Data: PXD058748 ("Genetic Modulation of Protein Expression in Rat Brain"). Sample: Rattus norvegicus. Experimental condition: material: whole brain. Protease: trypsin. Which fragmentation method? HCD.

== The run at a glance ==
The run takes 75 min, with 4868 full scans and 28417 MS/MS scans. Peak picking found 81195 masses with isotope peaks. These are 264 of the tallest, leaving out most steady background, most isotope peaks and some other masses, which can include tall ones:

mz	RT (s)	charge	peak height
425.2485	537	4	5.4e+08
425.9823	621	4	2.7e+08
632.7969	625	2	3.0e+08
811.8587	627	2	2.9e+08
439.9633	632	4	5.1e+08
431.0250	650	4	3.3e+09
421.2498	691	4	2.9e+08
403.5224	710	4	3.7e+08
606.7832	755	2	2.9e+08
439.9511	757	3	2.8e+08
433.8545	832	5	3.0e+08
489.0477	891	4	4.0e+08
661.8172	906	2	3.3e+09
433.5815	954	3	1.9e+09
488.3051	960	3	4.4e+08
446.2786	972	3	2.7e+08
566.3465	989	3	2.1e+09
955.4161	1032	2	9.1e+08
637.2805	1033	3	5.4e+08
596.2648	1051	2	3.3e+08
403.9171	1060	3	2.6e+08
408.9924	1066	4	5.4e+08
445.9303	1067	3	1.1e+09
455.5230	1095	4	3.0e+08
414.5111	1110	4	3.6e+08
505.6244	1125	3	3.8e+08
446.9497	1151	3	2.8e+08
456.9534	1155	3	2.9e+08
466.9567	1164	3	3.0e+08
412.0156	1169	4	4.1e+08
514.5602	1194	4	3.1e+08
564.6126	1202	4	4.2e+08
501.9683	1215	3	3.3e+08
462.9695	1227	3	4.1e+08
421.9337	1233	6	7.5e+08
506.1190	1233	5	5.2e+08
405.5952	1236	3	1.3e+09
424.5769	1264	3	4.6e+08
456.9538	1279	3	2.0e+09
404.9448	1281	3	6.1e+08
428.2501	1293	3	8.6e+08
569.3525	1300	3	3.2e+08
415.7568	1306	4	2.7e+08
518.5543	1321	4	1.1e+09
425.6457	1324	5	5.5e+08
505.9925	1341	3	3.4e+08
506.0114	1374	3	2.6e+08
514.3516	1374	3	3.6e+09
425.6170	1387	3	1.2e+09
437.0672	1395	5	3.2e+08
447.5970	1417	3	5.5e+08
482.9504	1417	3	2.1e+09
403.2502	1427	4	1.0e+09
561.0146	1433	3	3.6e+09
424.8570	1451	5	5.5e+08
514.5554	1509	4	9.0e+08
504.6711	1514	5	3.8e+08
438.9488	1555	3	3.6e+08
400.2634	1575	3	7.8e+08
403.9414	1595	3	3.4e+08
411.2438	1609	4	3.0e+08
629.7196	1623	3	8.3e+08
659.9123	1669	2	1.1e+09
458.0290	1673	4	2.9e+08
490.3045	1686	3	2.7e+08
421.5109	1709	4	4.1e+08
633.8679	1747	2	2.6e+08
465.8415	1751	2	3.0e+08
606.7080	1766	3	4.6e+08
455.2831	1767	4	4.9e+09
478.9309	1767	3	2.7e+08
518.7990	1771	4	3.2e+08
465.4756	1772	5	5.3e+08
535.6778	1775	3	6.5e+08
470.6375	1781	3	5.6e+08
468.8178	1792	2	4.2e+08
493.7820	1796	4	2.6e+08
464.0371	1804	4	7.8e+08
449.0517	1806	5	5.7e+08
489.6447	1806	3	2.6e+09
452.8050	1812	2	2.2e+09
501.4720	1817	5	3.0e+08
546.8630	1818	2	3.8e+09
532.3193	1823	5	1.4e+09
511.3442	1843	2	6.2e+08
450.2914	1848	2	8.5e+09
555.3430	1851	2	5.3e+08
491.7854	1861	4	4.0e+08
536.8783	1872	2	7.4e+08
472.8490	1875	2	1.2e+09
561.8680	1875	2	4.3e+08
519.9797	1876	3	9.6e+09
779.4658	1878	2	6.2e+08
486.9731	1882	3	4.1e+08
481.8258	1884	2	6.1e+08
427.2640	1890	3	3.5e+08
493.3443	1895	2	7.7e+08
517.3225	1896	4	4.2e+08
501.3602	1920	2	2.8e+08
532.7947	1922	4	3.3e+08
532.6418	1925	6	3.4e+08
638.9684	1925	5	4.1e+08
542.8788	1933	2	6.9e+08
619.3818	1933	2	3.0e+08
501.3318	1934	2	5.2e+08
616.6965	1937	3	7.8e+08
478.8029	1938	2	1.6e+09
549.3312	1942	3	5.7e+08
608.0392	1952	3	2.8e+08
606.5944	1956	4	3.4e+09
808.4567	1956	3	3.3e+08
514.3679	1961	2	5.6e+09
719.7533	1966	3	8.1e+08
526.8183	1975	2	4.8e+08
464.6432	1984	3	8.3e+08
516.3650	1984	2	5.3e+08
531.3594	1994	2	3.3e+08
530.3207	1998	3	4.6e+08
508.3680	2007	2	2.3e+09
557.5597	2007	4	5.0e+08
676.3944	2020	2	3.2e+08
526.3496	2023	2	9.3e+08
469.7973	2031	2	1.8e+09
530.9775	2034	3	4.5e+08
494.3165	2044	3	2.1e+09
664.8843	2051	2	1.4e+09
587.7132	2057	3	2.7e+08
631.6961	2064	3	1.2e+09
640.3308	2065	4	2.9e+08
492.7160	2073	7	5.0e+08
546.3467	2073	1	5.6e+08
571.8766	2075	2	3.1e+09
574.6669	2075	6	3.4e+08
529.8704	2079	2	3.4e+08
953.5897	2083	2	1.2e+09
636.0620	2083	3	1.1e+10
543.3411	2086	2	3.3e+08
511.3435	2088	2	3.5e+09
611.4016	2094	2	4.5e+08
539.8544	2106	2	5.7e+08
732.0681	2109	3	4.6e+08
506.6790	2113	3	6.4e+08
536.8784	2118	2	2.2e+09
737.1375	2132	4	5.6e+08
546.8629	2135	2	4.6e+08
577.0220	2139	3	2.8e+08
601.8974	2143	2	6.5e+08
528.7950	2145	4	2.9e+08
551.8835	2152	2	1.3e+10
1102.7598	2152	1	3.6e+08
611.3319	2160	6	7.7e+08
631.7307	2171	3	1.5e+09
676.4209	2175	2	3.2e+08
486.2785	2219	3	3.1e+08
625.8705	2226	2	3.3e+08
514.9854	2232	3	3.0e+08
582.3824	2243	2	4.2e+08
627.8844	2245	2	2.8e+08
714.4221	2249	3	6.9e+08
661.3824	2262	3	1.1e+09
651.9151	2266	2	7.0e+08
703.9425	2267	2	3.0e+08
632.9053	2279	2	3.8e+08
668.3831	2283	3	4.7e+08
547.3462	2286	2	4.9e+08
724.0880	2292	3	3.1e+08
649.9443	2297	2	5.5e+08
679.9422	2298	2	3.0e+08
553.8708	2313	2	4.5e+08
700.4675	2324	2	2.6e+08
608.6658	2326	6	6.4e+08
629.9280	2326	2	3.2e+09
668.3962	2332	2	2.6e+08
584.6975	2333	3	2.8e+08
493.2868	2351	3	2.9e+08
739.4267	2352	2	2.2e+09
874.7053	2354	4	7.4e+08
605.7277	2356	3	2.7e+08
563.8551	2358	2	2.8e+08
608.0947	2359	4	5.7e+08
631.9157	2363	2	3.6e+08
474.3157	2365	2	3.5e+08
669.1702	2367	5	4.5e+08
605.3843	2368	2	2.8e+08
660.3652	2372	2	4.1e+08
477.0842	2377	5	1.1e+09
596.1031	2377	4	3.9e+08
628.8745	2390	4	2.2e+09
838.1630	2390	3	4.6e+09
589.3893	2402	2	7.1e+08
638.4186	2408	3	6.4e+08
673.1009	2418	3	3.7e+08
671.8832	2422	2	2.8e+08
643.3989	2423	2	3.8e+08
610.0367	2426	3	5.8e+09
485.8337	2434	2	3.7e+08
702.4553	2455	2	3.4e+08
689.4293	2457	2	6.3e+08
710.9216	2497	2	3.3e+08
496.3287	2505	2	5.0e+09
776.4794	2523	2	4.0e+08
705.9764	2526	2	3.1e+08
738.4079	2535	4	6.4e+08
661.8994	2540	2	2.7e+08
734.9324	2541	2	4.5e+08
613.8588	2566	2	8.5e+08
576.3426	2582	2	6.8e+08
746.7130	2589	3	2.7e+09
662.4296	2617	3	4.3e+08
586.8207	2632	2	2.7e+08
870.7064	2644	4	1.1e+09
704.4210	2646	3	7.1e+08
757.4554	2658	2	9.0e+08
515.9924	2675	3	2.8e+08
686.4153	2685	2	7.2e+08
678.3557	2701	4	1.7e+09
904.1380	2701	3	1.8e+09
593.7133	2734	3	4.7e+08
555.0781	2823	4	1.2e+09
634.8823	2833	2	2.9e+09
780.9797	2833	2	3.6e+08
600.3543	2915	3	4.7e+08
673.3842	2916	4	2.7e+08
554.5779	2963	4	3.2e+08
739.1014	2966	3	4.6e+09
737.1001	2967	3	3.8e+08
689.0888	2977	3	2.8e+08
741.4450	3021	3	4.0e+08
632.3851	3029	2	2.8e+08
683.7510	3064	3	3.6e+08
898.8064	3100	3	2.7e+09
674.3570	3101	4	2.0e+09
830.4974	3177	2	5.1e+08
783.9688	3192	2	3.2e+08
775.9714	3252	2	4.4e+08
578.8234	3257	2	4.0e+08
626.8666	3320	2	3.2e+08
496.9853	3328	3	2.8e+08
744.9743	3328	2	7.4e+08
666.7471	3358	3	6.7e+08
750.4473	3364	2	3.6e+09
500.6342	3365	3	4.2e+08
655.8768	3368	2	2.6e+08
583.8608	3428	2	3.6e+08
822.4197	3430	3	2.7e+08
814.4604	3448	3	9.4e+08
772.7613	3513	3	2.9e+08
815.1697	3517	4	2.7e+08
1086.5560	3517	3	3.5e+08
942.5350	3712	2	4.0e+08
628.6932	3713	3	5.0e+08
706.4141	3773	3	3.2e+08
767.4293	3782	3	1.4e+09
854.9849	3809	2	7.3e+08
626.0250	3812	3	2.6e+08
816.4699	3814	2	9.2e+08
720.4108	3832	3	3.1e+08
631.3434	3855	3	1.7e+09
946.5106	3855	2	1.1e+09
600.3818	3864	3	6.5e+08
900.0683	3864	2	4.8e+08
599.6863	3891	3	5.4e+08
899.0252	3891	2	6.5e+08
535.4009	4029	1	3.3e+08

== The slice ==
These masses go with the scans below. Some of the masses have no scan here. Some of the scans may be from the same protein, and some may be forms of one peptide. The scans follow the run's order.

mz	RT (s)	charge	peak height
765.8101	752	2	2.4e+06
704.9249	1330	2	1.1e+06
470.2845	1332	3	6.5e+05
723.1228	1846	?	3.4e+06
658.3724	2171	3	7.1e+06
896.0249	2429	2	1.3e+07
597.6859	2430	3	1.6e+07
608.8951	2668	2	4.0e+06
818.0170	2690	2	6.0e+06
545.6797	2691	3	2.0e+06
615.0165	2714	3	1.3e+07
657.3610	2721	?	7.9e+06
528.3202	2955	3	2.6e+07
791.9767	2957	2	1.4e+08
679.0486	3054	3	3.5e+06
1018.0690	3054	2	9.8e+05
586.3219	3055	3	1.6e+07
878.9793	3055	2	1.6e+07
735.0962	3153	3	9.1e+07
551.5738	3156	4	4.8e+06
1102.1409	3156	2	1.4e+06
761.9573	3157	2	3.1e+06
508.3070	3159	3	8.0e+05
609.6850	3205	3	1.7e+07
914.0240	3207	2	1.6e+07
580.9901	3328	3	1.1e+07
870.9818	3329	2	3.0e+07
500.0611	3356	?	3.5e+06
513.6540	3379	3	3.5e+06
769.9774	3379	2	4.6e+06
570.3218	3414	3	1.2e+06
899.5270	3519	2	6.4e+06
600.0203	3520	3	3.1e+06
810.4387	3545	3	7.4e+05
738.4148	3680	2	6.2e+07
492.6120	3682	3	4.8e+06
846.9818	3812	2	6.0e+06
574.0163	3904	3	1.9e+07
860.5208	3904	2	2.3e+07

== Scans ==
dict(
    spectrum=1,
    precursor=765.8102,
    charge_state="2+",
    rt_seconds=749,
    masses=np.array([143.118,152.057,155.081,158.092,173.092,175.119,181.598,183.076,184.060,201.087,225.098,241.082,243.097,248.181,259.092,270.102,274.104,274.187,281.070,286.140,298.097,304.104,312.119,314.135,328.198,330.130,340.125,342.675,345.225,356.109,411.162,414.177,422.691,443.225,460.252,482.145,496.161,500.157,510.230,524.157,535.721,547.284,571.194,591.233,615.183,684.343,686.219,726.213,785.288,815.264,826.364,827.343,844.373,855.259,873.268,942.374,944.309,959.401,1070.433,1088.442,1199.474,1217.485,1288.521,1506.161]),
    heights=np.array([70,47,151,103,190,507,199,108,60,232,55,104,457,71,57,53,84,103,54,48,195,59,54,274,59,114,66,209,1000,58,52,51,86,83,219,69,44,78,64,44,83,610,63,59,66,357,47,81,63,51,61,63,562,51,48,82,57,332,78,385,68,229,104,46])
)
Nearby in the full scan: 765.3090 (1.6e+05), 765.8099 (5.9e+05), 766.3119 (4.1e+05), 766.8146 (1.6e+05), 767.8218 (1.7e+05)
Peaks accounted for:
mz,ion
175.119,y1 +R
274.187,y2 +V
345.225,y3 +A
460.252,y4 +D
547.284,y5 +S
684.343,y6 +H
342.675,y6 2+
844.373,y7 +C(cam)
422.691,y7 2+
959.401,y8 +D
1088.442,y9 +E
1217.485,y10 +E
1288.521,y11 +A
243.097,b2 +(ac)-AE
314.135,b3 +A
158.092,y1-NH3
328.198,y3-NH3
443.225,y4-NH3
826.364,y7-H2O
827.343,y7-NH3
414.177,y7-NH3 2+
942.374,y8-NH3
1070.433,y9-H2O
535.721,y9-H2O 2+
1199.474,y10-H2O
286.140,a3
173.092,internal EA-CO
183.076,internal EA-H2O
201.087,internal EA
225.098,internal HS
241.082,internal EE-H2O
259.092,internal EE
270.102,internal C(cam)H-CO
274.104,internal SDA
298.097,internal C(cam)H
312.119,internal EAE-H2O
330.130,internal EAE
340.125,internal HSD
411.162,internal HSDA
500.157,internal DC(cam)HS
Candidates:
1) (ac)-AEAEEDC(cam)HSDAVR	very strong, 99%
From: F-box only protein 9 (Fbxo9, Q5U2X1)

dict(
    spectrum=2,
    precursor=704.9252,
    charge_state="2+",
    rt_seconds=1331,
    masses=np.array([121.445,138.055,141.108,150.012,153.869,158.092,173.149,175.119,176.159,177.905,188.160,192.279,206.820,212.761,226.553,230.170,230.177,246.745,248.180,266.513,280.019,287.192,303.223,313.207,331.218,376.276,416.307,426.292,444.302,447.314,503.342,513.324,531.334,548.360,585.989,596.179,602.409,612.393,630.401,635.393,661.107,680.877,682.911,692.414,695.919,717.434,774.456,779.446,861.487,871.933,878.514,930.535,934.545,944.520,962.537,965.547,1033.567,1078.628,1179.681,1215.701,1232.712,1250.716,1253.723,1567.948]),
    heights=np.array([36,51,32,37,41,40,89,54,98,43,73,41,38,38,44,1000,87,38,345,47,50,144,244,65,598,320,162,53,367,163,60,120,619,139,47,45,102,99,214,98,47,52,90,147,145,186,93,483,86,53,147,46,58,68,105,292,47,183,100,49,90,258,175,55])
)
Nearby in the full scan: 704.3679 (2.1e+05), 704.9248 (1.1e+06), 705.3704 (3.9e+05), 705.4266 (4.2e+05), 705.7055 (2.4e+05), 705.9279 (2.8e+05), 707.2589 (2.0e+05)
Peaks accounted for:
mz,ion
376.276,y1 +K(tmt)
447.314,y2 +A
548.360,y3 +T
635.393,y4 +S
692.414,y5 +G
779.446,y6 +S
878.514,y7 +V
965.547,y8 +S
1078.628,y9 +I
331.218,b1 +(tmt)-T
444.302,b2 +I
531.334,b3 +S
630.401,b4 +V
717.434,b5 +S
774.456,b6 +G
861.487,b7 +S
962.537,b8 +T
1033.567,b9 +A
426.292,b2-H2O
513.324,b3-H2O
612.393,b4-H2O
944.520,b8-H2O
303.223,a1
416.307,a2
503.342,a3
602.409,a4
934.545,a8
695.919,precursor-H2O 2+
230.170,whole tag
Candidates:
1) (tmt)-TISVSGSTAK(tmt)	very strong, 99%
From: Dmx-like 2 (Dmxl2, F1M3W5)

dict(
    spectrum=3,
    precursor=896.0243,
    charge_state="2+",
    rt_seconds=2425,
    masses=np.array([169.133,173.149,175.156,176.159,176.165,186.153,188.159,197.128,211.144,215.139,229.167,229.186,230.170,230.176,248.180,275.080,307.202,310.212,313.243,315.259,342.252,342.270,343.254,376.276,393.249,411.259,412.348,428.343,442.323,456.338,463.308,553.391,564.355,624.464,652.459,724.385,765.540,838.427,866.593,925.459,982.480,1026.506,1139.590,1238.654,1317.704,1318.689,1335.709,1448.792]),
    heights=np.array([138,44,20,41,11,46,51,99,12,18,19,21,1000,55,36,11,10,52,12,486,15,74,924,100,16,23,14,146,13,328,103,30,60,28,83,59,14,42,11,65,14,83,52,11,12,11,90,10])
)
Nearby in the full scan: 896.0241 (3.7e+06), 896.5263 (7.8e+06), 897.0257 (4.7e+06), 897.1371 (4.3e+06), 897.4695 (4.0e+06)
Peaks accounted for:
mz,ion
376.276,y1 +K(tmt)
463.308,y2 +S
564.355,y3 +T
724.385,y4 +C(cam)
838.427,y5 +N
925.459,y6 +S
1026.506,y7 +T
1139.590,y8 +I
1238.654,y9 +V
1335.709,y10 +P
1448.792,y11 +I
343.254,b1 +(tmt)-L
456.338,b2 +I
553.391,b3 +P
652.459,b4 +V
765.540,b5 +I
866.593,b6 +T
1317.704,y10-H2O
1318.689,y10-NH3
315.259,a1
428.343,a2
624.464,a4
169.133,internal PV-CO
197.128,internal PV
211.144,internal IP
215.139,internal IT
275.080,internal NC(cam)
310.212,internal IPV
411.259,internal PVIT
230.170,whole tag
Candidates:
1) (tmt)-LIPVITSNC(cam)TSK(tmt)	very strong, 99%
From: Cytoplasmic linker associated protein 1 (Clasp1, F1LNQ9)

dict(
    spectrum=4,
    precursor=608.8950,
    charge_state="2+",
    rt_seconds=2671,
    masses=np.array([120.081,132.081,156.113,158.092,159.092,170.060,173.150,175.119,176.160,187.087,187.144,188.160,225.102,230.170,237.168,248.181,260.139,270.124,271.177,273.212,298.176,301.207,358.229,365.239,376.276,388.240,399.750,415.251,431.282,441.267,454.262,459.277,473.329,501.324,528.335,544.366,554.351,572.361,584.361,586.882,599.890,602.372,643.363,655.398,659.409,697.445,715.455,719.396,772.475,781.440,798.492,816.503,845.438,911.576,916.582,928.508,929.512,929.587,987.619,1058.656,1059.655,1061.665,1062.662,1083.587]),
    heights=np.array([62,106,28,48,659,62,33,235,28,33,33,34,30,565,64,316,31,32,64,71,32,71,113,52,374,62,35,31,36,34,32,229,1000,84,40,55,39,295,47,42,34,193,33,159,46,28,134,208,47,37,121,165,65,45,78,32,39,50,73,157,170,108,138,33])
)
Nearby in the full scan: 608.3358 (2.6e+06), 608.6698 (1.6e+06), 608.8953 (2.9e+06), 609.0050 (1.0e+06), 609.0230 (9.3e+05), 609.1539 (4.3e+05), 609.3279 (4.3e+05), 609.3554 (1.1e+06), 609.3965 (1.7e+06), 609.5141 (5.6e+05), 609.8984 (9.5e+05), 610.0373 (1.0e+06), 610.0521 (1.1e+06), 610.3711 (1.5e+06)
Peaks accounted for:
mz,ion
175.119,y1 +R
916.582,y8
301.207,b1 +(tmt)-A
388.240,b2 +S
501.324,b3 +L
602.372,b4 +T
715.455,b5 +L
816.503,b6 +T
929.587,b7 +L
158.092,y1-NH3
271.177,y2-NH3
584.361,b4-H2O
697.445,b5-H2O
798.492,b6-H2O
911.576,b7-H2O
273.212,a1
473.329,a3
599.890,precursor-H2O 2+
230.170,whole tag
Candidates:
1) (tmt)-ASLTLTLLR	very strong, 99%
From: Intercellular adhesion molecule 5 (Icam5, D4A435)

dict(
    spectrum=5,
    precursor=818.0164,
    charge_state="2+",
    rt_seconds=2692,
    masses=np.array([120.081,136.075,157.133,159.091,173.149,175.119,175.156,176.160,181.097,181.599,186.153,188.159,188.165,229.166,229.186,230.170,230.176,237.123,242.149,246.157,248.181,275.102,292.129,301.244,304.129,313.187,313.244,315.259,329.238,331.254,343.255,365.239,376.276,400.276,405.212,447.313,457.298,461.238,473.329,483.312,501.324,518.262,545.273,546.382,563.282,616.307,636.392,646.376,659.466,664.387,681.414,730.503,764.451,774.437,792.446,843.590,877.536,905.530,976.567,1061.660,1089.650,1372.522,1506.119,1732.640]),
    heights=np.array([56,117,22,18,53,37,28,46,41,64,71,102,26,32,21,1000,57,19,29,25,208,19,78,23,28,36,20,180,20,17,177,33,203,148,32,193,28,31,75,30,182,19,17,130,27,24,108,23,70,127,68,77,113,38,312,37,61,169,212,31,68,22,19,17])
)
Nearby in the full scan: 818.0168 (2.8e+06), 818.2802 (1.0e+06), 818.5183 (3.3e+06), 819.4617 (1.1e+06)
Peaks accounted for:
mz,ion
376.276,y1 +K(tmt)
447.313,y2 +A
546.382,y3 +V
659.466,y4 +I
730.503,y5 +A
843.590,y6 +L
343.255,b1 +(tmt)-I
400.276,b2 +G
501.324,b3 +T
664.387,b4 +Y
792.446,b5 +Q
905.530,b6 +L
976.567,b7 +A
1089.650,b8 +I
483.312,b3-H2O
646.376,b4-H2O
774.437,b5-H2O
315.259,a1
473.329,a3
636.392,a4
764.451,a5
877.536,a6
1061.660,a8
242.149,internal QL
292.129,internal YQ
313.187,internal QLA
405.212,internal YQL
136.075,imm. Y
230.170,whole tag
Candidates:
1) (tmt)-IGTYQLAIVAK(tmt)	very strong, 99%
From: Methylthioribose-1-phosphate isomerase (Mri1, Q5HZE4)

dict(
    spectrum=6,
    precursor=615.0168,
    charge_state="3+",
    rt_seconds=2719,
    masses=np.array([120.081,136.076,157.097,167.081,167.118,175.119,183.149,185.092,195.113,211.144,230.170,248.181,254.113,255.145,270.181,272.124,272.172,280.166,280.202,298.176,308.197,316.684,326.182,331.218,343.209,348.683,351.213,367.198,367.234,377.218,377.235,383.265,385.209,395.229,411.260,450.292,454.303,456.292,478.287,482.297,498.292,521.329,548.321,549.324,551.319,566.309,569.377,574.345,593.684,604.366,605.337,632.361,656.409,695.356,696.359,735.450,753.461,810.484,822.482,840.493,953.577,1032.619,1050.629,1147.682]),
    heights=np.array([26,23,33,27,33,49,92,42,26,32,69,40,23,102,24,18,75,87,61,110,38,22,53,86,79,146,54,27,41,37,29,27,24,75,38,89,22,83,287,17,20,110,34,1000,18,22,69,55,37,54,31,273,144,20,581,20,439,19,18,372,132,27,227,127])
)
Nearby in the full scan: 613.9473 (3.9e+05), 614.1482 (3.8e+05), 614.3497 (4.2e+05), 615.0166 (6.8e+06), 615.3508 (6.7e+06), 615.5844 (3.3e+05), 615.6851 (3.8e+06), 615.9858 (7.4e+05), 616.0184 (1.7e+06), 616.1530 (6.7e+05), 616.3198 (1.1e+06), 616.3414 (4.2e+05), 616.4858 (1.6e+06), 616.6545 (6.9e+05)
Peaks accounted for:
mz,ion
175.119,y1 +R
272.172,y2 +P
343.209,y3 +A
456.292,y4 +I
569.377,y5 +L
656.409,y6 +S
753.461,y7 +P
377.235,y7 2+
840.493,y8 +S
953.577,y9 +L
1050.629,y10 +P
1147.682,y11 +P
574.345,y11 2+
331.218,b1 +(tmt)-T
478.287,b2 +F
549.324,b3 +A
696.359,b4 +M(ox)
255.145,y2-NH3
326.182,y3-NH3
735.450,y7-H2O
822.482,y8-H2O
1032.619,y10-H2O
632.361,b4-CH4SO
450.292,a2
521.329,a3
593.684,precursor-CH4SO 3+
157.097,internal SP-CO
167.081,internal SP-H2O
167.118,internal PP-CO
183.149,internal PL-CO
185.092,internal SP
195.113,internal PP
211.144,internal PL
254.113,internal SPS-H2O
272.124,internal SPS
280.166,internal PLS-H2O
298.176,internal PLS
308.197,internal PPL
385.209,internal LSPS
395.229,internal PPLS
411.260,internal PSLI
482.297,internal PSLIA
120.081,imm. F
230.170,whole tag
Candidates:
1) (tmt)-TFAM(ox)PPLSPSLIAPR	very strong, 99%
From: Intercellular adhesion molecule 5 (Icam5, D4A435)

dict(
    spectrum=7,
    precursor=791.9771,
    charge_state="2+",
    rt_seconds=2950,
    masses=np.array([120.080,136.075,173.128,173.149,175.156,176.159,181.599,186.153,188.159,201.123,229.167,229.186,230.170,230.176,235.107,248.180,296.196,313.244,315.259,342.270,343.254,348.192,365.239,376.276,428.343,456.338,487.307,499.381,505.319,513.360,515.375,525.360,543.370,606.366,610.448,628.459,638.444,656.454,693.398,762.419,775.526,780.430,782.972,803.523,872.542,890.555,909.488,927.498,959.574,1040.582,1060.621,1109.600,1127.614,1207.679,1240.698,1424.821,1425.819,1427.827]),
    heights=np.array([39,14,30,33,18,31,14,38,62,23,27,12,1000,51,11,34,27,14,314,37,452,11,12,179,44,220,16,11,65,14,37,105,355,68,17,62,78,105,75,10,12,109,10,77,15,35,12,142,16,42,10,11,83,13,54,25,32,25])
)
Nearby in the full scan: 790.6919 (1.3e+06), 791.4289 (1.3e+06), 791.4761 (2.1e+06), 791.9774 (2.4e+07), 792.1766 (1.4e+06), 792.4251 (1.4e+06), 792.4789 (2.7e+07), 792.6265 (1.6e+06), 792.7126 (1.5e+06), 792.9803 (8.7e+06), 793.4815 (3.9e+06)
Peaks accounted for:
mz,ion
376.276,y1 +K(tmt)
505.319,y2 +E
606.366,y3 +T
693.398,y4 +S
780.430,y5 +S
927.498,y6 +F
1040.582,y7 +I
1127.614,y8 +S
1240.698,y9 +I
343.254,b1 +(tmt)-I
456.338,b2 +I
543.370,b3 +S
656.454,b4 +I
803.523,b5 +F
890.555,b6 +S
1207.679,b9 +STE
487.307,y2-H2O
762.419,y5-H2O
909.488,y6-H2O
1109.600,y8-H2O
525.360,b3-H2O
638.444,b4-H2O
872.542,b6-H2O
959.574,b7-H2O
1060.621,b8-H2O
315.259,a1
428.343,a2
515.375,a3
628.459,a4
775.526,a5
782.972,precursor-H2O 2+
173.128,internal IS-CO
201.123,internal IS
235.107,internal FS
348.192,internal SIF
120.080,imm. F
230.170,whole tag
Candidates:
1) (tmt)-IISIFSSTEK(tmt)	very strong, 99%
From: Serine/threonine-protein kinase PAK 2 (Pak2, Q64303)

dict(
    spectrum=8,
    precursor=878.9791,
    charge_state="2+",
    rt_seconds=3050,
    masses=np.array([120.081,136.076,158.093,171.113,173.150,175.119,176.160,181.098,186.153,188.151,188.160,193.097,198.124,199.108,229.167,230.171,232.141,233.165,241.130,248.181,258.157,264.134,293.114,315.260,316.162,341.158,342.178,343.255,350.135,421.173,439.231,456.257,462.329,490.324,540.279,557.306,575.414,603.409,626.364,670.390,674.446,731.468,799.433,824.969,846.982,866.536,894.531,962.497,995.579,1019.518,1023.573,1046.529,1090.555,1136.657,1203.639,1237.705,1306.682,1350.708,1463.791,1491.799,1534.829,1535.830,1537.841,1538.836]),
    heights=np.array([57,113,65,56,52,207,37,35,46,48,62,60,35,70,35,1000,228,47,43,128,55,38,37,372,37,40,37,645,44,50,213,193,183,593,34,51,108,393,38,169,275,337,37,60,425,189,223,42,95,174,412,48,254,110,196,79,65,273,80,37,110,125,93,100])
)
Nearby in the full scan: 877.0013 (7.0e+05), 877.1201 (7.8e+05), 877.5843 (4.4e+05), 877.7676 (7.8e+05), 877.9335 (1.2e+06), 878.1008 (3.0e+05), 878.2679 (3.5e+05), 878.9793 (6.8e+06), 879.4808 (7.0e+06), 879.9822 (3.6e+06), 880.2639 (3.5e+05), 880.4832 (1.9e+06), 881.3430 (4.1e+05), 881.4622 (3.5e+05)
Peaks accounted for:
mz,ion
175.119,y1 +R
343.255,b1 +(tmt)-L
490.324,b2 +F
603.409,b3 +L
674.446,b4 +A
731.468,b5 +G
894.531,b6 +Y
1023.573,b7 +E
1136.657,b8 +L
1237.705,b9 +T
158.093,y1-NH3
258.157,y2-CH4SO
456.257,y4-CH4SO
557.306,y5-CH4SO
670.390,y6-CH4SO
799.433,y7-CH4SO
962.497,y8-CH4SO
1019.518,y9-CH4SO
1090.555,y10-CH4SO
1203.639,y11-CH4SO
1350.708,y12-CH4SO
315.260,a1
462.329,a2
575.414,a3
866.536,a6
995.579,a7
846.982,precursor-CH4SO 2+
171.113,internal TP-CO
181.098,internal TP-H2O
199.108,internal TP
293.114,internal YE
350.135,internal GYE
421.173,internal AGYE
120.081,imm. F
136.076,imm. Y
230.171,whole tag
Candidates:
1) (tmt)-LFLAGYELTPTM(ox)R	very strong, 99%
From: Similar to Vacuolar protein sorting 26 homolog (VPS26 protein homolog), isoform CRA_a (Vps26b, M0R4K2)

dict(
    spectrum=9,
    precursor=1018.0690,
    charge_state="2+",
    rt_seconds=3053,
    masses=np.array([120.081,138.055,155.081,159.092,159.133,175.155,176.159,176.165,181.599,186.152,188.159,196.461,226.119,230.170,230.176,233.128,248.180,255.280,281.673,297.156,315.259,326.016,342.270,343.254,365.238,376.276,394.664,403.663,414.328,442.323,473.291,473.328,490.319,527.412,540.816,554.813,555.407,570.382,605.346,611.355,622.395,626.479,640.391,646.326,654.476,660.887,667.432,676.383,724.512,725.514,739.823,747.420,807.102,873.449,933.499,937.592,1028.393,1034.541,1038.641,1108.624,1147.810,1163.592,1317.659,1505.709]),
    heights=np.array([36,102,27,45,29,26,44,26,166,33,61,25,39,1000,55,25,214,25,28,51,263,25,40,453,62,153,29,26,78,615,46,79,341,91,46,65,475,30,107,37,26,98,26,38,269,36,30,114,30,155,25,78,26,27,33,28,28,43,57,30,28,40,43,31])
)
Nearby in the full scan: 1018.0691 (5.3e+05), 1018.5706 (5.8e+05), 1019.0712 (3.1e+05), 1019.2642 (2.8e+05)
Peaks accounted for:
mz,ion
376.276,y1 +K(tmt)
490.319,y2 +N
605.346,y3 +D
676.383,y4 +A
747.420,y5 +A
933.499,y6 +W
1034.541,y7 +T
1163.592,y8 +E
343.254,b1 +(tmt)-I
442.323,b2 +V
555.407,b3 +L
654.476,b4 +V
725.514,b5 +A
473.291,y2-NH3
1317.659,y10-CH4SO
937.592,b7-CH4SO
1038.641,b8-CH4SO
315.259,a1
414.328,a2
527.412,a3
626.479,a4
159.092,imm. W
230.170,whole tag
Candidates:
1) (tmt)-IVLVAM(ox)ETWAADNK(tmt)	very strong, 99%
From: ADAM metallopeptidase domain 22 (Adam22, M0R5P8)

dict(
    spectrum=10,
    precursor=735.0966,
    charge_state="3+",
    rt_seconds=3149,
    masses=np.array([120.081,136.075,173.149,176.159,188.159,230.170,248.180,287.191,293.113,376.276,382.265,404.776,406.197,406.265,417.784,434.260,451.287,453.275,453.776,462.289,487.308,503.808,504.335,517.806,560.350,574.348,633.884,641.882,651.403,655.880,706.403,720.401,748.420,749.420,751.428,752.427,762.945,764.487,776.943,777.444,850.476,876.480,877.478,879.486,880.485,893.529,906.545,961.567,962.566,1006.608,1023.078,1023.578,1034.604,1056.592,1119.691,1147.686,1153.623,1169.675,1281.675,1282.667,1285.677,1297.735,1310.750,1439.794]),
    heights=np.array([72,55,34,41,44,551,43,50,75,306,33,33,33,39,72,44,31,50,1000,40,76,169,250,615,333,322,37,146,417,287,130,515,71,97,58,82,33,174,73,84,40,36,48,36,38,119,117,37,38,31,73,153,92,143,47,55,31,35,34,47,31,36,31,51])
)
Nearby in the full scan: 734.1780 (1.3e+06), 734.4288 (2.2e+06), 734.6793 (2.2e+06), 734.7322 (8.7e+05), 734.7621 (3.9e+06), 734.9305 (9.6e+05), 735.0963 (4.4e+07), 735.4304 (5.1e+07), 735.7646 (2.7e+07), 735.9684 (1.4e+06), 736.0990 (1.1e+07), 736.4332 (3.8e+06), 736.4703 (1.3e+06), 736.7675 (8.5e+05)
Peaks accounted for:
mz,ion
376.276,y1 +K(tmt)
504.335,y2 +Q
651.403,y3 +F
764.487,y4 +I
893.529,y5 +E
1056.592,y6 +Y
1169.675,y7 +I
1297.735,y8 +Q
287.191,b1 +(tmt)-G
434.260,b2 +F
906.545,b4 +K(tmt)D
453.776,b4 2+
1034.604,b5 +Q
517.806,b5 2+
1147.686,b6 +I
574.348,b6 2+
1310.750,b7 +Y
655.880,b7 2+
1439.794,b8 +E
720.401,b8 2+
776.943,b9 2+ +I
850.476,b10 2+ +F
487.308,y2-NH3
406.265,a2
1006.608,a5
1119.691,a6
293.113,internal YE
406.197,internal IYE
748.420,internal FK(tmt)DQ
120.081,imm. F
136.075,imm. Y
230.170,whole tag
777.444,b9 2+ isotope
Candidates:
1) (tmt)-GFK(tmt)DQIYEIFQK(tmt)	very strong, 99%
From: Eukaryotic initiation factor 4A-II (Eif4a2, Q5RKI1)

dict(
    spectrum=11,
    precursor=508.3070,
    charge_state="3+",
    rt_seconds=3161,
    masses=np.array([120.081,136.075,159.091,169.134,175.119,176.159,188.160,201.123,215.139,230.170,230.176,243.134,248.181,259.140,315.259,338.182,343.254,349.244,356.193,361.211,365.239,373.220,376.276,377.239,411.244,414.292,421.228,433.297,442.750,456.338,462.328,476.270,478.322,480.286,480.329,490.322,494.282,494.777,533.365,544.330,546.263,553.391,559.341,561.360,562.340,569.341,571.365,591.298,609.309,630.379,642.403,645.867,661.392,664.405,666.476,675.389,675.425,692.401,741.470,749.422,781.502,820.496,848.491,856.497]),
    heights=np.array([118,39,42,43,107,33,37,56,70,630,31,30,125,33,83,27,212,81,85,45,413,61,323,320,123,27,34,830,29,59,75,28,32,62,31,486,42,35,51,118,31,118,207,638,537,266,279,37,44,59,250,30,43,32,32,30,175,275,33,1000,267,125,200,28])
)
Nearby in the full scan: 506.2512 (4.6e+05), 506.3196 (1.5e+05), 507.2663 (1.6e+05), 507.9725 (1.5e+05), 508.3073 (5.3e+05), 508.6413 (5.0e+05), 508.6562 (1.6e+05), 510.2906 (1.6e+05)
Peaks accounted for:
mz,ion
376.276,y1 +K(tmt)
433.297,y2 +G
562.340,y3 +E
675.425,y4 +L
377.239,b1 +(tmt)-F
490.322,b2 +L
561.360,b3 +A
692.401,b4 +M
749.422,b5 +G
848.491,b6 +V
544.330,y3-H2O
349.244,a1
462.328,a2
533.365,a3
664.405,a4
820.496,a6
215.139,internal LE-CO
243.134,internal LE
120.081,imm. F
230.170,whole tag
Candidates:
1) (tmt)-FLAMGVLEGK(tmt)	very strong, 99%
From: Ubiquitin carboxyl-terminal hydrolase 25 (Usp25, A0A8I5ZPF8)

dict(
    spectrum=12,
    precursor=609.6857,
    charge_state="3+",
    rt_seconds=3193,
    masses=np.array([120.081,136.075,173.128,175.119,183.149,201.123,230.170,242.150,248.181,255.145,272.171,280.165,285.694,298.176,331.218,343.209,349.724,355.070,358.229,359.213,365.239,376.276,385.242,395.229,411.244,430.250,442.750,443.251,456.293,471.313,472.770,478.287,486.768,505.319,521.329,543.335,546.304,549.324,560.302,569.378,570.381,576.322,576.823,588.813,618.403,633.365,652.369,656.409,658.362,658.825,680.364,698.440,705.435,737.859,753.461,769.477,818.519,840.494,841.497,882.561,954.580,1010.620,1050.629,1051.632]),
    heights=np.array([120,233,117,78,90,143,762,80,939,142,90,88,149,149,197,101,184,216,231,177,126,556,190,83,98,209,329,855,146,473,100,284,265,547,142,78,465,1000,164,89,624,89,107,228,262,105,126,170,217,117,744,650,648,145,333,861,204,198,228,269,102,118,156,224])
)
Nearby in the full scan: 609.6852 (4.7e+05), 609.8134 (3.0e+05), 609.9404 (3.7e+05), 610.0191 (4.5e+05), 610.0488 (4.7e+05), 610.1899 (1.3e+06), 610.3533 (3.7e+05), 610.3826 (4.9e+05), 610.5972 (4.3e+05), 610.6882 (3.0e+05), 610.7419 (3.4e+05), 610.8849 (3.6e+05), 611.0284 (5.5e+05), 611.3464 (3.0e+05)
Against scan 6, the neutral mass is about 15.99 Da lighter. The peaks in common include scan 6's y2, y3, y4, y5, y6, y7, y8 and y10. Moved by the same mass: scan 6's b4 to 680.364.
Peaks accounted for:
mz,ion
175.119,y1 +R
272.171,y2 +P
343.209,y3 +A
456.293,y4 +I
569.378,y5 +L
656.409,y6 +S
753.461,y7 +P
840.494,y8 +S
1050.629,y10 +PL
331.218,b1 +(tmt)-T
478.287,b2 +F
549.324,b3 +A
680.364,b4 +M
255.145,y2-NH3
521.329,a3
652.369,a4
280.165,internal PLS-H2O
298.176,internal PLS
385.242,internal SLIA
395.229,internal PPLS
120.081,imm. F
230.170,whole tag
Candidates:
1) (tmt)-TFAMPPLSPSLIAPR	very strong, 99%
From: Intercellular adhesion molecule 5 (Icam5, D4A435)

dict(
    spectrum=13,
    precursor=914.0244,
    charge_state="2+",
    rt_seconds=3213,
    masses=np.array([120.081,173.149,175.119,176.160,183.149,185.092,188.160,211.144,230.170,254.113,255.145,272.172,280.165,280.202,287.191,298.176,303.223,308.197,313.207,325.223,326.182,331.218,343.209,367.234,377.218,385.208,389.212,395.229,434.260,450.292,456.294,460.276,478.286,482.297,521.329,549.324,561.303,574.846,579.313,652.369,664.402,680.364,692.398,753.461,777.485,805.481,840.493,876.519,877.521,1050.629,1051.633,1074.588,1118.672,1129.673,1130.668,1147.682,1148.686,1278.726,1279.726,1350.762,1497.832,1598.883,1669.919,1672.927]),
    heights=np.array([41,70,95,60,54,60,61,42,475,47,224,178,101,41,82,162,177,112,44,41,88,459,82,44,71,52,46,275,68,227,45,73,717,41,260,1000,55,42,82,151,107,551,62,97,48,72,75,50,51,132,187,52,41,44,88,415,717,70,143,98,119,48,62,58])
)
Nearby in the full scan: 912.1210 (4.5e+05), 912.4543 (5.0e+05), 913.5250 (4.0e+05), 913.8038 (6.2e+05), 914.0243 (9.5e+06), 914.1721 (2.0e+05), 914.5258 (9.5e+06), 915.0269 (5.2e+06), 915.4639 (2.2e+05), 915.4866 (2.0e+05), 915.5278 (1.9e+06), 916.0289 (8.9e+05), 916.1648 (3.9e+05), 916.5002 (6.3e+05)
Same neutral mass as scan 12, at another charge and at about the same time. Recurring here: that scan's b4, y1, y2, y3, y4, y7, y8 and y10.
Peaks accounted for:
mz,ion
175.119,y1 +R
272.172,y2 +P
343.209,y3 +A
456.294,y4 +I
753.461,y7 +PSL
840.493,y8 +S
1050.629,y10 +PL
1147.682,y11 +P
1278.726,y12 +M
331.218,b1 +(tmt)-T
478.286,b2 +F
549.324,b3 +A
680.364,b4 +M
1074.588,b8
255.145,y2-NH3
326.182,y3-NH3
1129.673,y11-H2O
460.276,b2-H2O
303.223,a1
450.292,a2
521.329,a3
652.369,a4
183.149,internal PL-CO
185.092,internal SP
211.144,internal PL
280.165,internal PLS-H2O
298.176,internal PLS
308.197,internal PPL
385.208,internal LSPS
395.229,internal PPLS
482.297,internal PSLIA
579.313,internal PPLSPS
120.081,imm. F
230.170,whole tag
Candidates:
1) (tmt)-TFAMPPLSPSLIAPR	very strong, 99%
From: Intercellular adhesion molecule 5 (Icam5, D4A435)

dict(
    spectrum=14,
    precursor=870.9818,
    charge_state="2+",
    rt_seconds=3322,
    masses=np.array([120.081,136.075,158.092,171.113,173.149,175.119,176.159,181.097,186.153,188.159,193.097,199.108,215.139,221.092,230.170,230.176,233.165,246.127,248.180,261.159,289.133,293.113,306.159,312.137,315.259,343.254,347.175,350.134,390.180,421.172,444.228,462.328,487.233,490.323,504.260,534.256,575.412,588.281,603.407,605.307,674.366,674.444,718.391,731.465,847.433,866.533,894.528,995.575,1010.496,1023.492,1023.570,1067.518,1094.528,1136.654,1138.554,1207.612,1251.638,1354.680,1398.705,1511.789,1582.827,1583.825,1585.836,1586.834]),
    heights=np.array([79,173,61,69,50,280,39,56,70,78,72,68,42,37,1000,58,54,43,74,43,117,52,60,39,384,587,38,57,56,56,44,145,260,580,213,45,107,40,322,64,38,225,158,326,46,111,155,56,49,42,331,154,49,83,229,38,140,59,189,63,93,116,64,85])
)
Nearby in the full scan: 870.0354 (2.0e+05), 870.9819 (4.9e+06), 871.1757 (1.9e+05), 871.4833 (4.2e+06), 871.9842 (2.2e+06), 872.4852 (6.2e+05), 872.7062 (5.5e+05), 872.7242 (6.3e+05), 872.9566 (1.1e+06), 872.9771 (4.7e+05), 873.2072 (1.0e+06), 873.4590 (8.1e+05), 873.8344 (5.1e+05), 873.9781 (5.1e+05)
Compared with scan 8, this peptide measures about 15.99 Da lighter. The peaks in common include that scan's b2, b3, b4, b5, b6, b7, b8 and y1.
Peaks accounted for:
mz,ion
175.119,y1 +R
306.159,y2 +M
504.260,y4 +PT
605.307,y5 +T
718.391,y6 +L
847.433,y7 +E
1010.496,y8 +Y
1067.518,y9 +G
1138.554,y10 +A
1251.638,y11 +L
1398.705,y12 +F
343.254,b1 +(tmt)-L
490.323,b2 +F
603.407,b3 +L
674.444,b4 +A
731.465,b5 +G
894.528,b6 +Y
1023.570,b7 +E
1136.654,b8 +L
158.092,y1-NH3
289.133,y2-NH3
390.180,y3-NH3
487.233,y4-NH3
588.281,y5-NH3
315.259,a1
462.328,a2
575.412,a3
866.533,a6
995.575,a7
171.113,internal TP-CO
181.097,internal TP-H2O
193.097,internal GY-CO
199.108,internal TP
215.139,internal LT
221.092,internal GY
233.165,internal FL-CO
261.159,internal FL
293.113,internal YE
350.134,internal GYE
421.172,internal AGYE
120.081,imm. F
136.075,imm. Y
230.170,whole tag
Candidates:
1) (tmt)-LFLAGYELTPTMR	very strong, 99%
From: Similar to Vacuolar protein sorting 26 homolog (VPS26 protein homolog), isoform CRA_a (Vps26b, M0R4K2)

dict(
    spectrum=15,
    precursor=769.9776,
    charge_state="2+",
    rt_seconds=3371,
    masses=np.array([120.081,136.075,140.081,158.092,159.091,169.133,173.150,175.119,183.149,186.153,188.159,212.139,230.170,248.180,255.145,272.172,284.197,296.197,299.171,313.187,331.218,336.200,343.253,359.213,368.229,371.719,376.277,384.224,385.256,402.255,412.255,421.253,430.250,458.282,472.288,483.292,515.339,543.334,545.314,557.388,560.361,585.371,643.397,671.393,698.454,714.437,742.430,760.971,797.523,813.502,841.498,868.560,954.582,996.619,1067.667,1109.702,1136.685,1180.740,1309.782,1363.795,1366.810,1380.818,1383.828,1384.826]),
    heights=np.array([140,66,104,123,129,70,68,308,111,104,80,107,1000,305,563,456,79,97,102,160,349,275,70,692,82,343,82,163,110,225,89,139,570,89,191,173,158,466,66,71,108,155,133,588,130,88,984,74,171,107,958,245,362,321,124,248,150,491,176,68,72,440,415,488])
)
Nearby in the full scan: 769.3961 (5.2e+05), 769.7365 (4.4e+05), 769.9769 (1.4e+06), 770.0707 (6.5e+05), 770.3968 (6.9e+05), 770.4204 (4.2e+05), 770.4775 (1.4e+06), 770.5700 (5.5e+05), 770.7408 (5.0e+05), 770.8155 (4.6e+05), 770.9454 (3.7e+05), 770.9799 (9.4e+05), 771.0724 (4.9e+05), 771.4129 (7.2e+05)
Peaks accounted for:
mz,ion
175.119,y1 +R
272.172,y2 +P
385.256,y3 +L
472.288,y4 +S
585.371,y5 +L
698.454,y6 +I
797.523,y7 +V
868.560,y8 +A
996.619,y9 +Q
1109.702,y10 +L
1180.740,y11 +A
359.213,b1 +(tmt)-E
430.250,b2 +A
543.334,b3 +L
671.393,b4 +Q
742.430,b5 +A
841.498,b6 +V
954.582,b7 +I
1067.667,b8 +L
158.092,y1-NH3
255.145,y2-NH3
368.229,y3-NH3
1136.685,b9-H2O
331.218,a1
402.255,a2
515.339,a3
643.397,a4
714.437,a5
813.502,a6
760.971,precursor-H2O 2+
284.197,internal AVI
299.171,internal QAV
313.187,internal ALQ
384.224,internal ALQA
412.255,internal LQAV
230.170,whole tag
Candidates:
1) (tmt)-EALQAVILSLPR	very strong, 99%
From: IQ motif and SEC7 domain-containing protein 3 (Iqsec3, Q76M68)

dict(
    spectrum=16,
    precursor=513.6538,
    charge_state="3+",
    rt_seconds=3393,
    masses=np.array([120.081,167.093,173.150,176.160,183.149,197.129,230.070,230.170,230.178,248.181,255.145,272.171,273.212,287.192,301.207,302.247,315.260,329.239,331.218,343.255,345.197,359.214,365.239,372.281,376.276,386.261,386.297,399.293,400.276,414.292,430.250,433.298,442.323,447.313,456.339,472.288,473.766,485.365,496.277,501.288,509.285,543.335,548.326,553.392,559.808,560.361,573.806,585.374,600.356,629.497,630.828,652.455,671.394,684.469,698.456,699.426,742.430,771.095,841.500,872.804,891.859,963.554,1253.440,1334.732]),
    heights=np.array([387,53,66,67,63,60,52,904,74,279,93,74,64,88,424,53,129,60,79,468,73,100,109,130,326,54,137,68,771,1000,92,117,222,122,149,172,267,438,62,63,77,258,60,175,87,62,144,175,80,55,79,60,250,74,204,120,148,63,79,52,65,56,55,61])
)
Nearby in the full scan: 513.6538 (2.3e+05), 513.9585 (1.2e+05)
The same neutral mass as scan 15, in a different charge state and at about the same time. Shared peaks include that scan's b3, b4, b5, b6, y2, y4, y5 and y6.
Peaks accounted for:
mz,ion
272.171,y2 +PR
472.288,y4 +SL
585.374,y5 +L
698.456,y6 +I
359.214,b1 +(tmt)-E
430.250,b2 +A
543.335,b3 +L
671.394,b4 +Q
742.430,b5 +A
841.500,b6 +V
255.145,y2-NH3
331.218,a1
230.170,whole tag
Candidates:
1) (tmt)-EALQAVILSLPR	very strong, 99%
From: IQ motif and SEC7 domain-containing protein 3 (Iqsec3, Q76M68)

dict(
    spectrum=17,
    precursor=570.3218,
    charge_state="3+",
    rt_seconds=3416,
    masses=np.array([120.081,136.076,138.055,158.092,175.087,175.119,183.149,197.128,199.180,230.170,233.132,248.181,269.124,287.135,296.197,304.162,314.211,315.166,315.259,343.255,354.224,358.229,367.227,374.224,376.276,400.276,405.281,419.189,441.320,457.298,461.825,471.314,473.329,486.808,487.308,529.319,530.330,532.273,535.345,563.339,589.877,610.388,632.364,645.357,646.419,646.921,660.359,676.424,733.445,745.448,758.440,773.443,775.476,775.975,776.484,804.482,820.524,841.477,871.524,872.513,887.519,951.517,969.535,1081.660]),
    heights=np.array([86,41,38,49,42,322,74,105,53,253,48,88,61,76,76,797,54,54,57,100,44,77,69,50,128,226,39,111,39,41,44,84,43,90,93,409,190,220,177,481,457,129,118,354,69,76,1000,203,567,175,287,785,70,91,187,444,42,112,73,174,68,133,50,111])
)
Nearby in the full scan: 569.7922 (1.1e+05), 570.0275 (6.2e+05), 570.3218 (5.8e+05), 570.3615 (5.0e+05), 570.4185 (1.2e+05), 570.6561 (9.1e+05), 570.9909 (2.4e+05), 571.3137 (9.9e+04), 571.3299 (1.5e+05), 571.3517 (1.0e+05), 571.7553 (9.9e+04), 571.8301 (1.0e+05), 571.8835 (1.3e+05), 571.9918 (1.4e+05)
Peaks accounted for:
mz,ion
175.119,y1 +R
304.162,y2 +E
419.189,y3 +D
532.273,y4 +L
645.357,y5 +L
758.440,y6 +L
343.255,b1 +(tmt)-I
400.276,b2 +G
563.339,b3 +Y
676.424,b4 +L
733.445,b5 +G
804.482,b6 +A
951.517,b7 +M(ox)
158.092,y1-NH3
287.135,y2-NH3
841.477,y7-CH4SO
969.535,y9-CH4SO
887.519,b7-CH4SO
315.259,a1
535.345,a3
776.484,a6
136.076,imm. Y
230.170,whole tag
Candidates:
1) (tmt)-IGYLGAM(ox)LLLDER	very strong, 99%
From: AP-1 complex subunit gamma (Ap1g1, A0A8I5Y697)

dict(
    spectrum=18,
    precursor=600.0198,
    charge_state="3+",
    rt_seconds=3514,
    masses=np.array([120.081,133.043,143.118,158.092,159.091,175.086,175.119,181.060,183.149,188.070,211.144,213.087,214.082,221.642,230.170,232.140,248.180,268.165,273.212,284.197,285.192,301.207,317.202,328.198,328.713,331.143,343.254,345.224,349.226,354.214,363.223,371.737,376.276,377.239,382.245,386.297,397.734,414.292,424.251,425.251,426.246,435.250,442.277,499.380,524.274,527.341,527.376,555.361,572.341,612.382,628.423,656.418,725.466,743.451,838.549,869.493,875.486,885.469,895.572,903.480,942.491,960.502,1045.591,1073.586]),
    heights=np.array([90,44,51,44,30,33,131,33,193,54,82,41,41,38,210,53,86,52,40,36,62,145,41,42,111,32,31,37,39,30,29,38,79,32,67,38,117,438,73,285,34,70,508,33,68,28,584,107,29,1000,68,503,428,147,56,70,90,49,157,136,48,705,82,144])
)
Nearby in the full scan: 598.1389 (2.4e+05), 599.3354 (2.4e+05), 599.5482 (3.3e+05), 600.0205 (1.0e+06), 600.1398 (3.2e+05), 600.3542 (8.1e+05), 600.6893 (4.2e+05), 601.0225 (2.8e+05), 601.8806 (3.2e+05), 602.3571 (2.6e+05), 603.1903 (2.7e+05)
Peaks accounted for:
mz,ion
175.119,y1 +R
232.140,y2 +G
345.224,y3 +L
442.277,y4 +P
221.642,y4 2+
555.361,y5 +L
612.382,y6 +G
725.466,y7 +L
838.549,y8 +L
895.572,y9 +G
301.207,b1 +(tmt)-A
414.292,b2 +L
527.376,b3 +L
656.418,b4 +E
743.451,b5 +S
903.480,b6 +C(cam)
960.502,b7 +G
1073.586,b8 +L
158.092,y1-NH3
328.198,y3-NH3
425.251,y4-NH3
885.469,b6-H2O
942.491,b7-H2O
273.212,a1
386.297,a2
499.380,a3
628.423,a4
875.486,a6
1045.591,a8
183.149,internal LP-CO
211.144,internal LP
268.165,internal GLP
284.197,internal GLL
331.143,internal C(cam)GL
133.043,imm. C(cam)
230.170,whole tag
Candidates:
1) (tmt)-ALLESC(cam)GLLGLPLGR	very strong, 99%
From: IQ motif and SEC7 domain-containing protein 3 (Iqsec3, Q76M68)

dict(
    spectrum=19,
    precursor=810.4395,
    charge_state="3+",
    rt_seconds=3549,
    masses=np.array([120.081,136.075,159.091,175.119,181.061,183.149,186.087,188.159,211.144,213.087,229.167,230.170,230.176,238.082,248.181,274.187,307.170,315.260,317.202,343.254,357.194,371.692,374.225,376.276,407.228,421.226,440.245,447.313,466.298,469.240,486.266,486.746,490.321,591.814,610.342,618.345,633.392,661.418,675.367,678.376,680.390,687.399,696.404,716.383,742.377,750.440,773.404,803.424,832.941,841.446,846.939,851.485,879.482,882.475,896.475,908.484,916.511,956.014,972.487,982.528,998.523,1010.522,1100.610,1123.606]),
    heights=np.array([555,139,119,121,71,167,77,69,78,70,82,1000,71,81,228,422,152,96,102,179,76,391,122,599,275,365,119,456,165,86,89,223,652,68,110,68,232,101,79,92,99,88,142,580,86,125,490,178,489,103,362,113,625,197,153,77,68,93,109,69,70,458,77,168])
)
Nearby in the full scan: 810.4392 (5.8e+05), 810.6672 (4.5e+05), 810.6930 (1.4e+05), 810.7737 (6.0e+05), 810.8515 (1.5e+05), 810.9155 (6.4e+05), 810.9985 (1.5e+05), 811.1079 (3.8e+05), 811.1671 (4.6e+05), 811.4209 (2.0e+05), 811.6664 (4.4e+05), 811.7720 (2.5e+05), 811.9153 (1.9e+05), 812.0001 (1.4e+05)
Peaks accounted for:
mz,ion
175.119,y1 +R
274.187,y2 +V
486.266,y4 +PD
696.404,y6 +PL
1100.610,y10
466.298,b2 +(tmt)-VH
307.170,b3 2+ +M(ox)
742.377,b4 +E
371.692,b4 2+
841.446,b5 +V
421.226,b5 2+
972.487,b6 +M
486.746,b6 2+
591.814,b8 2+ +PL
469.240,y4-NH3
678.376,b4-CH4SO
908.484,b6-CH4SO
120.081,imm. F
136.075,imm. Y
230.170,whole tag
Candidates:
1) (tmt)-VHM(ox)EVMPLFAGYLPLPDVR	very strong, 99%
From: Trafficking protein particle complex subunit 10 (Trappc10, F1MAQ4)

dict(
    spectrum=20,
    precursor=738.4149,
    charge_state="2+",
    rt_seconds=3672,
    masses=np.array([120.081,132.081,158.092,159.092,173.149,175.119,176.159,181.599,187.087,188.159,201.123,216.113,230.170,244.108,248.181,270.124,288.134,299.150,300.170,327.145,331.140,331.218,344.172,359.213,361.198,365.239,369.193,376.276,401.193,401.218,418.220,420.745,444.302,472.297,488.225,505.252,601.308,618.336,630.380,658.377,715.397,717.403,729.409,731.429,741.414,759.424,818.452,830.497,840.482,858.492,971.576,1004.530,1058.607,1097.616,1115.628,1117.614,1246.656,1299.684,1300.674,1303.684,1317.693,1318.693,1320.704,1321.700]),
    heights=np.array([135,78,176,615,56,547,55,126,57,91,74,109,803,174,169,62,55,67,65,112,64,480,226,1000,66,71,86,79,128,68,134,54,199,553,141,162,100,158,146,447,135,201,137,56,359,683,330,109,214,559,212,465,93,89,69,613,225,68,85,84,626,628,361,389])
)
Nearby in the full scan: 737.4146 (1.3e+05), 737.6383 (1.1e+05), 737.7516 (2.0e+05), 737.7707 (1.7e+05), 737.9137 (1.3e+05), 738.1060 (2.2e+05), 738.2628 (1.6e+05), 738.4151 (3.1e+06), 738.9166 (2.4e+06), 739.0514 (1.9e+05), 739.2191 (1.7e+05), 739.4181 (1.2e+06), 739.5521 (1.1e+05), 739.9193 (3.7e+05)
Peaks accounted for:
mz,ion
175.119,y1 +R
361.198,y2 +W
418.220,y3 +G
505.252,y4 +S
618.336,y5 +L
717.403,y6 +V
818.452,y7 +T
1004.530,y8 +W
1117.614,y9 +L
359.213,b1 +(tmt)-E
472.297,b2 +L
658.377,b3 +W
759.424,b4 +T
858.492,b5 +V
971.576,b6 +L
1058.607,b7 +S
1115.628,b8 +G
158.092,y1-NH3
344.172,y2-NH3
401.193,y3-NH3
488.225,y4-NH3
601.308,y5-NH3
401.218,y7-NH3 2+
741.414,b4-H2O
840.482,b5-H2O
1097.616,b8-H2O
331.218,a1
444.302,a2
630.380,a3
731.429,a4
830.497,a5
729.409,precursor-H2O 2+
201.123,internal TV
216.113,internal GW-CO
244.108,internal GW
270.124,internal WT-H2O
288.134,internal WT
300.170,internal LW
331.140,internal SGW
159.092,imm. W
230.170,whole tag
Candidates:
1) (tmt)-ELWTVLSGWR	very strong, 99%
From: Sorcin (Sri, A0ABK0LNI2)

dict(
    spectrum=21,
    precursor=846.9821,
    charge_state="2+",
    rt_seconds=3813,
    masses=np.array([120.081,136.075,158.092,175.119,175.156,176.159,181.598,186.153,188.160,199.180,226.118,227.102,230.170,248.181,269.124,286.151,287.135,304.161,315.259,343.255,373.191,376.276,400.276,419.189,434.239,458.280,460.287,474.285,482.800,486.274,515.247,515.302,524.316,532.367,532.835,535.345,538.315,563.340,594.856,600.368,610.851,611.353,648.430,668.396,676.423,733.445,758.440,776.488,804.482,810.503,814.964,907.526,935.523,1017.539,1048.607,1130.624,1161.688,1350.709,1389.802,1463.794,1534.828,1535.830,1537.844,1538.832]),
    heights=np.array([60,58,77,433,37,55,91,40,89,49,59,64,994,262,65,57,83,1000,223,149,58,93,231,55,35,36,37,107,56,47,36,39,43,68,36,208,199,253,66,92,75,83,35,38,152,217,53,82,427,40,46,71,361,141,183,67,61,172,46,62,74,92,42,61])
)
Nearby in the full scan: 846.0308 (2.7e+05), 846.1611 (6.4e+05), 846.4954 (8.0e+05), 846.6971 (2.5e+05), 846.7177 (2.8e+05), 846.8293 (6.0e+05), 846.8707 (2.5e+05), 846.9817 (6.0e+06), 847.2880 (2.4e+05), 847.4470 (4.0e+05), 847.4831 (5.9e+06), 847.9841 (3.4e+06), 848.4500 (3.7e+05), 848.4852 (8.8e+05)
Compared with scan 17, the neutral mass is about 15.99 Da lighter. The peaks in common include that scan's b3, b4, b5, b6, y1, y2, y3 and y6. Moved by the same mass: scan 17's b7 to 935.523.
Peaks accounted for:
mz,ion
175.119,y1 +R
304.161,y2 +E
419.189,y3 +D
758.440,y6 +LLL
1017.539,y9 +GAM
1130.624,y10 +L
1350.709,y12 +GY
343.255,b1 +(tmt)-I
400.276,b2 +G
563.340,b3 +Y
676.423,b4 +L
733.445,b5 +G
804.482,b6 +A
935.523,b7 +M
1048.607,b8 +L
1161.688,b9 +L
1389.802,b11 +LD
158.092,y1-NH3
286.151,y2-H2O
287.135,y2-NH3
515.247,y4-NH3
315.259,a1
535.345,a3
648.430,a4
776.488,a6
907.526,a7
373.191,internal LGAM
136.075,imm. Y
230.170,whole tag
Candidates:
1) (tmt)-IGYLGAMLLLDER	very strong, 99%
From: AP-1 complex subunit gamma (Ap1g1, A0A8I5Y697)

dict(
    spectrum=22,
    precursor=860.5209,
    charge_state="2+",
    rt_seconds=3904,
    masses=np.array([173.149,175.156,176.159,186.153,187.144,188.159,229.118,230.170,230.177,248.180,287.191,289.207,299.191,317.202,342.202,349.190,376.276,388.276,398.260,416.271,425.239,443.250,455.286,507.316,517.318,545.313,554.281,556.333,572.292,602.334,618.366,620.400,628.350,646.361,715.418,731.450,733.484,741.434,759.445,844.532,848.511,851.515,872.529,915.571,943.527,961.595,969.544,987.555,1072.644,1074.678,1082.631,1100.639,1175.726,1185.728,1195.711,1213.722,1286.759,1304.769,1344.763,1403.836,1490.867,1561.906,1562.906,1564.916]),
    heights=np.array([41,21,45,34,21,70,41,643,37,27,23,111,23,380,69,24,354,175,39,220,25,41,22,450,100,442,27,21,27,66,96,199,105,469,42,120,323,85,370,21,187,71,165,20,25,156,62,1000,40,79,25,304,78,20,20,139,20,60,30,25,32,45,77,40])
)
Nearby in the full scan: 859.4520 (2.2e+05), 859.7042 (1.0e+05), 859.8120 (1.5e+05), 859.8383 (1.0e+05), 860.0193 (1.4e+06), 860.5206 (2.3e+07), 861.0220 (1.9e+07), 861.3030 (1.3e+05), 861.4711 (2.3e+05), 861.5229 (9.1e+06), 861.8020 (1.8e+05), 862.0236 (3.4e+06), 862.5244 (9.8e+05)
Peaks accounted for:
mz,ion
376.276,y1 +K(tmt)
507.316,y2 +M
620.400,y3 +I
733.484,y4 +L
848.511,y5 +D
961.595,y6 +L
1074.678,y7 +L
1175.726,y8 +T
1304.769,y9 +E
1403.836,y10 +V
317.202,b1 +(tmt)-S
416.271,b2 +V
545.313,b3 +E
646.361,b4 +T
759.445,b5 +L
872.529,b6 +L
987.555,b7 +D
1100.639,b8 +L
1213.722,b9 +I
1344.763,b10 +M
1286.759,y9-H2O
398.260,b2-H2O
628.350,b4-H2O
741.434,b5-H2O
969.544,b7-H2O
1082.631,b8-H2O
1195.711,b9-H2O
289.207,a1
388.276,a2
517.318,a3
618.366,a4
731.450,a5
844.532,a6
1072.644,a8
1185.728,a9
851.515,precursor-H2O 2+
229.118,internal VE
342.202,internal LLD
443.250,internal VETL
455.286,internal LLDL
230.170,whole tag
Candidates:
1) (tmt)-SVETLLDLIMK(tmt)	very strong, 99%
From: Ras-related protein Rab-27B (Rab27b, Q99P74)

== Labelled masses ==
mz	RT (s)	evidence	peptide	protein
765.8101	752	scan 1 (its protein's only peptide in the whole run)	(ac)-AEAEEDC(cam)HSDAVR	Fbxo9 (rests on one peptide)
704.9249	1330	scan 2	(tmt)-TISVSGSTAK(tmt)	Dmxl2
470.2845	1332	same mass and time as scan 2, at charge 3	(tmt)-TISVSGSTAK(tmt)	Dmxl2
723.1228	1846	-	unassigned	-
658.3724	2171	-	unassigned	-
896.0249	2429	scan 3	(tmt)-LIPVITSNC(cam)TSK(tmt)	Clasp1
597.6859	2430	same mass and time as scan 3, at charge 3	(tmt)-LIPVITSNC(cam)TSK(tmt)	Clasp1
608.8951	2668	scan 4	(tmt)-ASLTLTLLR	Icam5
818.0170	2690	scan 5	(tmt)-IGTYQLAIVAK(tmt)	Mri1
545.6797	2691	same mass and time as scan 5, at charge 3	(tmt)-IGTYQLAIVAK(tmt)	Mri1
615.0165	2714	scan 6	(tmt)-TFAM(ox)PPLSPSLIAPR	Icam5
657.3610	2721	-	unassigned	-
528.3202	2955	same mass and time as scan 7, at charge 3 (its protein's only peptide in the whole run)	(tmt)-IISIFSSTEK(tmt)	Pak2 (rests on one peptide)
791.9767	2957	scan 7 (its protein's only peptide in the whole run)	(tmt)-IISIFSSTEK(tmt)	Pak2 (rests on one peptide)
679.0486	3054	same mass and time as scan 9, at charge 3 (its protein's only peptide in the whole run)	(tmt)-IVLVAM(ox)ETWAADNK(tmt)	Adam22 (rests on one peptide)
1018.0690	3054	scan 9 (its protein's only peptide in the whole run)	(tmt)-IVLVAM(ox)ETWAADNK(tmt)	Adam22 (rests on one peptide)
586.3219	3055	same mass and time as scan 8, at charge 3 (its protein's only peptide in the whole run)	(tmt)-LFLAGYELTPTM(ox)R	Vps26b (rests on one peptide)
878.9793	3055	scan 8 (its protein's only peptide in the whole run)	(tmt)-LFLAGYELTPTM(ox)R	Vps26b (rests on one peptide)
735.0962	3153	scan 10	(tmt)-GFK(tmt)DQIYEIFQK(tmt)	Eif4a2
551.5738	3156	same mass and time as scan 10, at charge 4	(tmt)-GFK(tmt)DQIYEIFQK(tmt)	Eif4a2
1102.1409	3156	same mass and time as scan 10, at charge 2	(tmt)-GFK(tmt)DQIYEIFQK(tmt)	Eif4a2
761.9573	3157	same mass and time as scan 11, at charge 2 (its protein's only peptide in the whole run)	(tmt)-FLAMGVLEGK(tmt)	Usp25 (rests on one peptide)
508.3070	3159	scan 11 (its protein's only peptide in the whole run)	(tmt)-FLAMGVLEGK(tmt)	Usp25 (rests on one peptide)
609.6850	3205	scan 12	(tmt)-TFAMPPLSPSLIAPR	Icam5
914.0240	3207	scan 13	(tmt)-TFAMPPLSPSLIAPR	Icam5
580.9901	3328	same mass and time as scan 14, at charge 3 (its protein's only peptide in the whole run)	(tmt)-LFLAGYELTPTMR	Vps26b (rests on one peptide)
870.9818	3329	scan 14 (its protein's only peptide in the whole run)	(tmt)-LFLAGYELTPTMR	Vps26b (rests on one peptide)
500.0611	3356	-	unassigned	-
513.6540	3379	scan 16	(tmt)-EALQAVILSLPR	Iqsec3
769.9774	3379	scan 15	(tmt)-EALQAVILSLPR	Iqsec3
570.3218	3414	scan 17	(tmt)-IGYLGAM(ox)LLLDER	Ap1g1
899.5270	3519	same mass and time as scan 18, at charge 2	(tmt)-ALLESC(cam)GLLGLPLGR	Iqsec3
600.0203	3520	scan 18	(tmt)-ALLESC(cam)GLLGLPLGR	Iqsec3
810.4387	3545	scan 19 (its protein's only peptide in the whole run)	(tmt)-VHM(ox)EVMPLFAGYLPLPDVR	Trappc10 (rests on one peptide)
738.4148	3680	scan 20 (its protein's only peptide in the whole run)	(tmt)-ELWTVLSGWR	Sri (rests on one peptide)
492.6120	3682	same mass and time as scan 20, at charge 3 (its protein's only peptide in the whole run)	(tmt)-ELWTVLSGWR	Sri (rests on one peptide)
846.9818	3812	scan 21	(tmt)-IGYLGAMLLLDER	Ap1g1
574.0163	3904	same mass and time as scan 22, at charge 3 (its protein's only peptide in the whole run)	(tmt)-SVETLLDLIMK(tmt)	Rab27b (rests on one peptide)
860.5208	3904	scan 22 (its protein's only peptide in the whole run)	(tmt)-SVETLLDLIMK(tmt)	Rab27b (rests on one peptide)

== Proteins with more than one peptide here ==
- Scans 4, 6, 12 and 13: 2 peptides of Intercellular adhesion molecule 5 (Icam5, D4A435). These scans cover residues 151-159 and 223-237 of its 917 residues.
- Scans 15, 16 and 18: 2 peptides of IQ motif and SEC7 domain-containing protein 3 (Iqsec3, Q76M68). These scans cover residues 365-379 and 622-633 of its 1194 residues.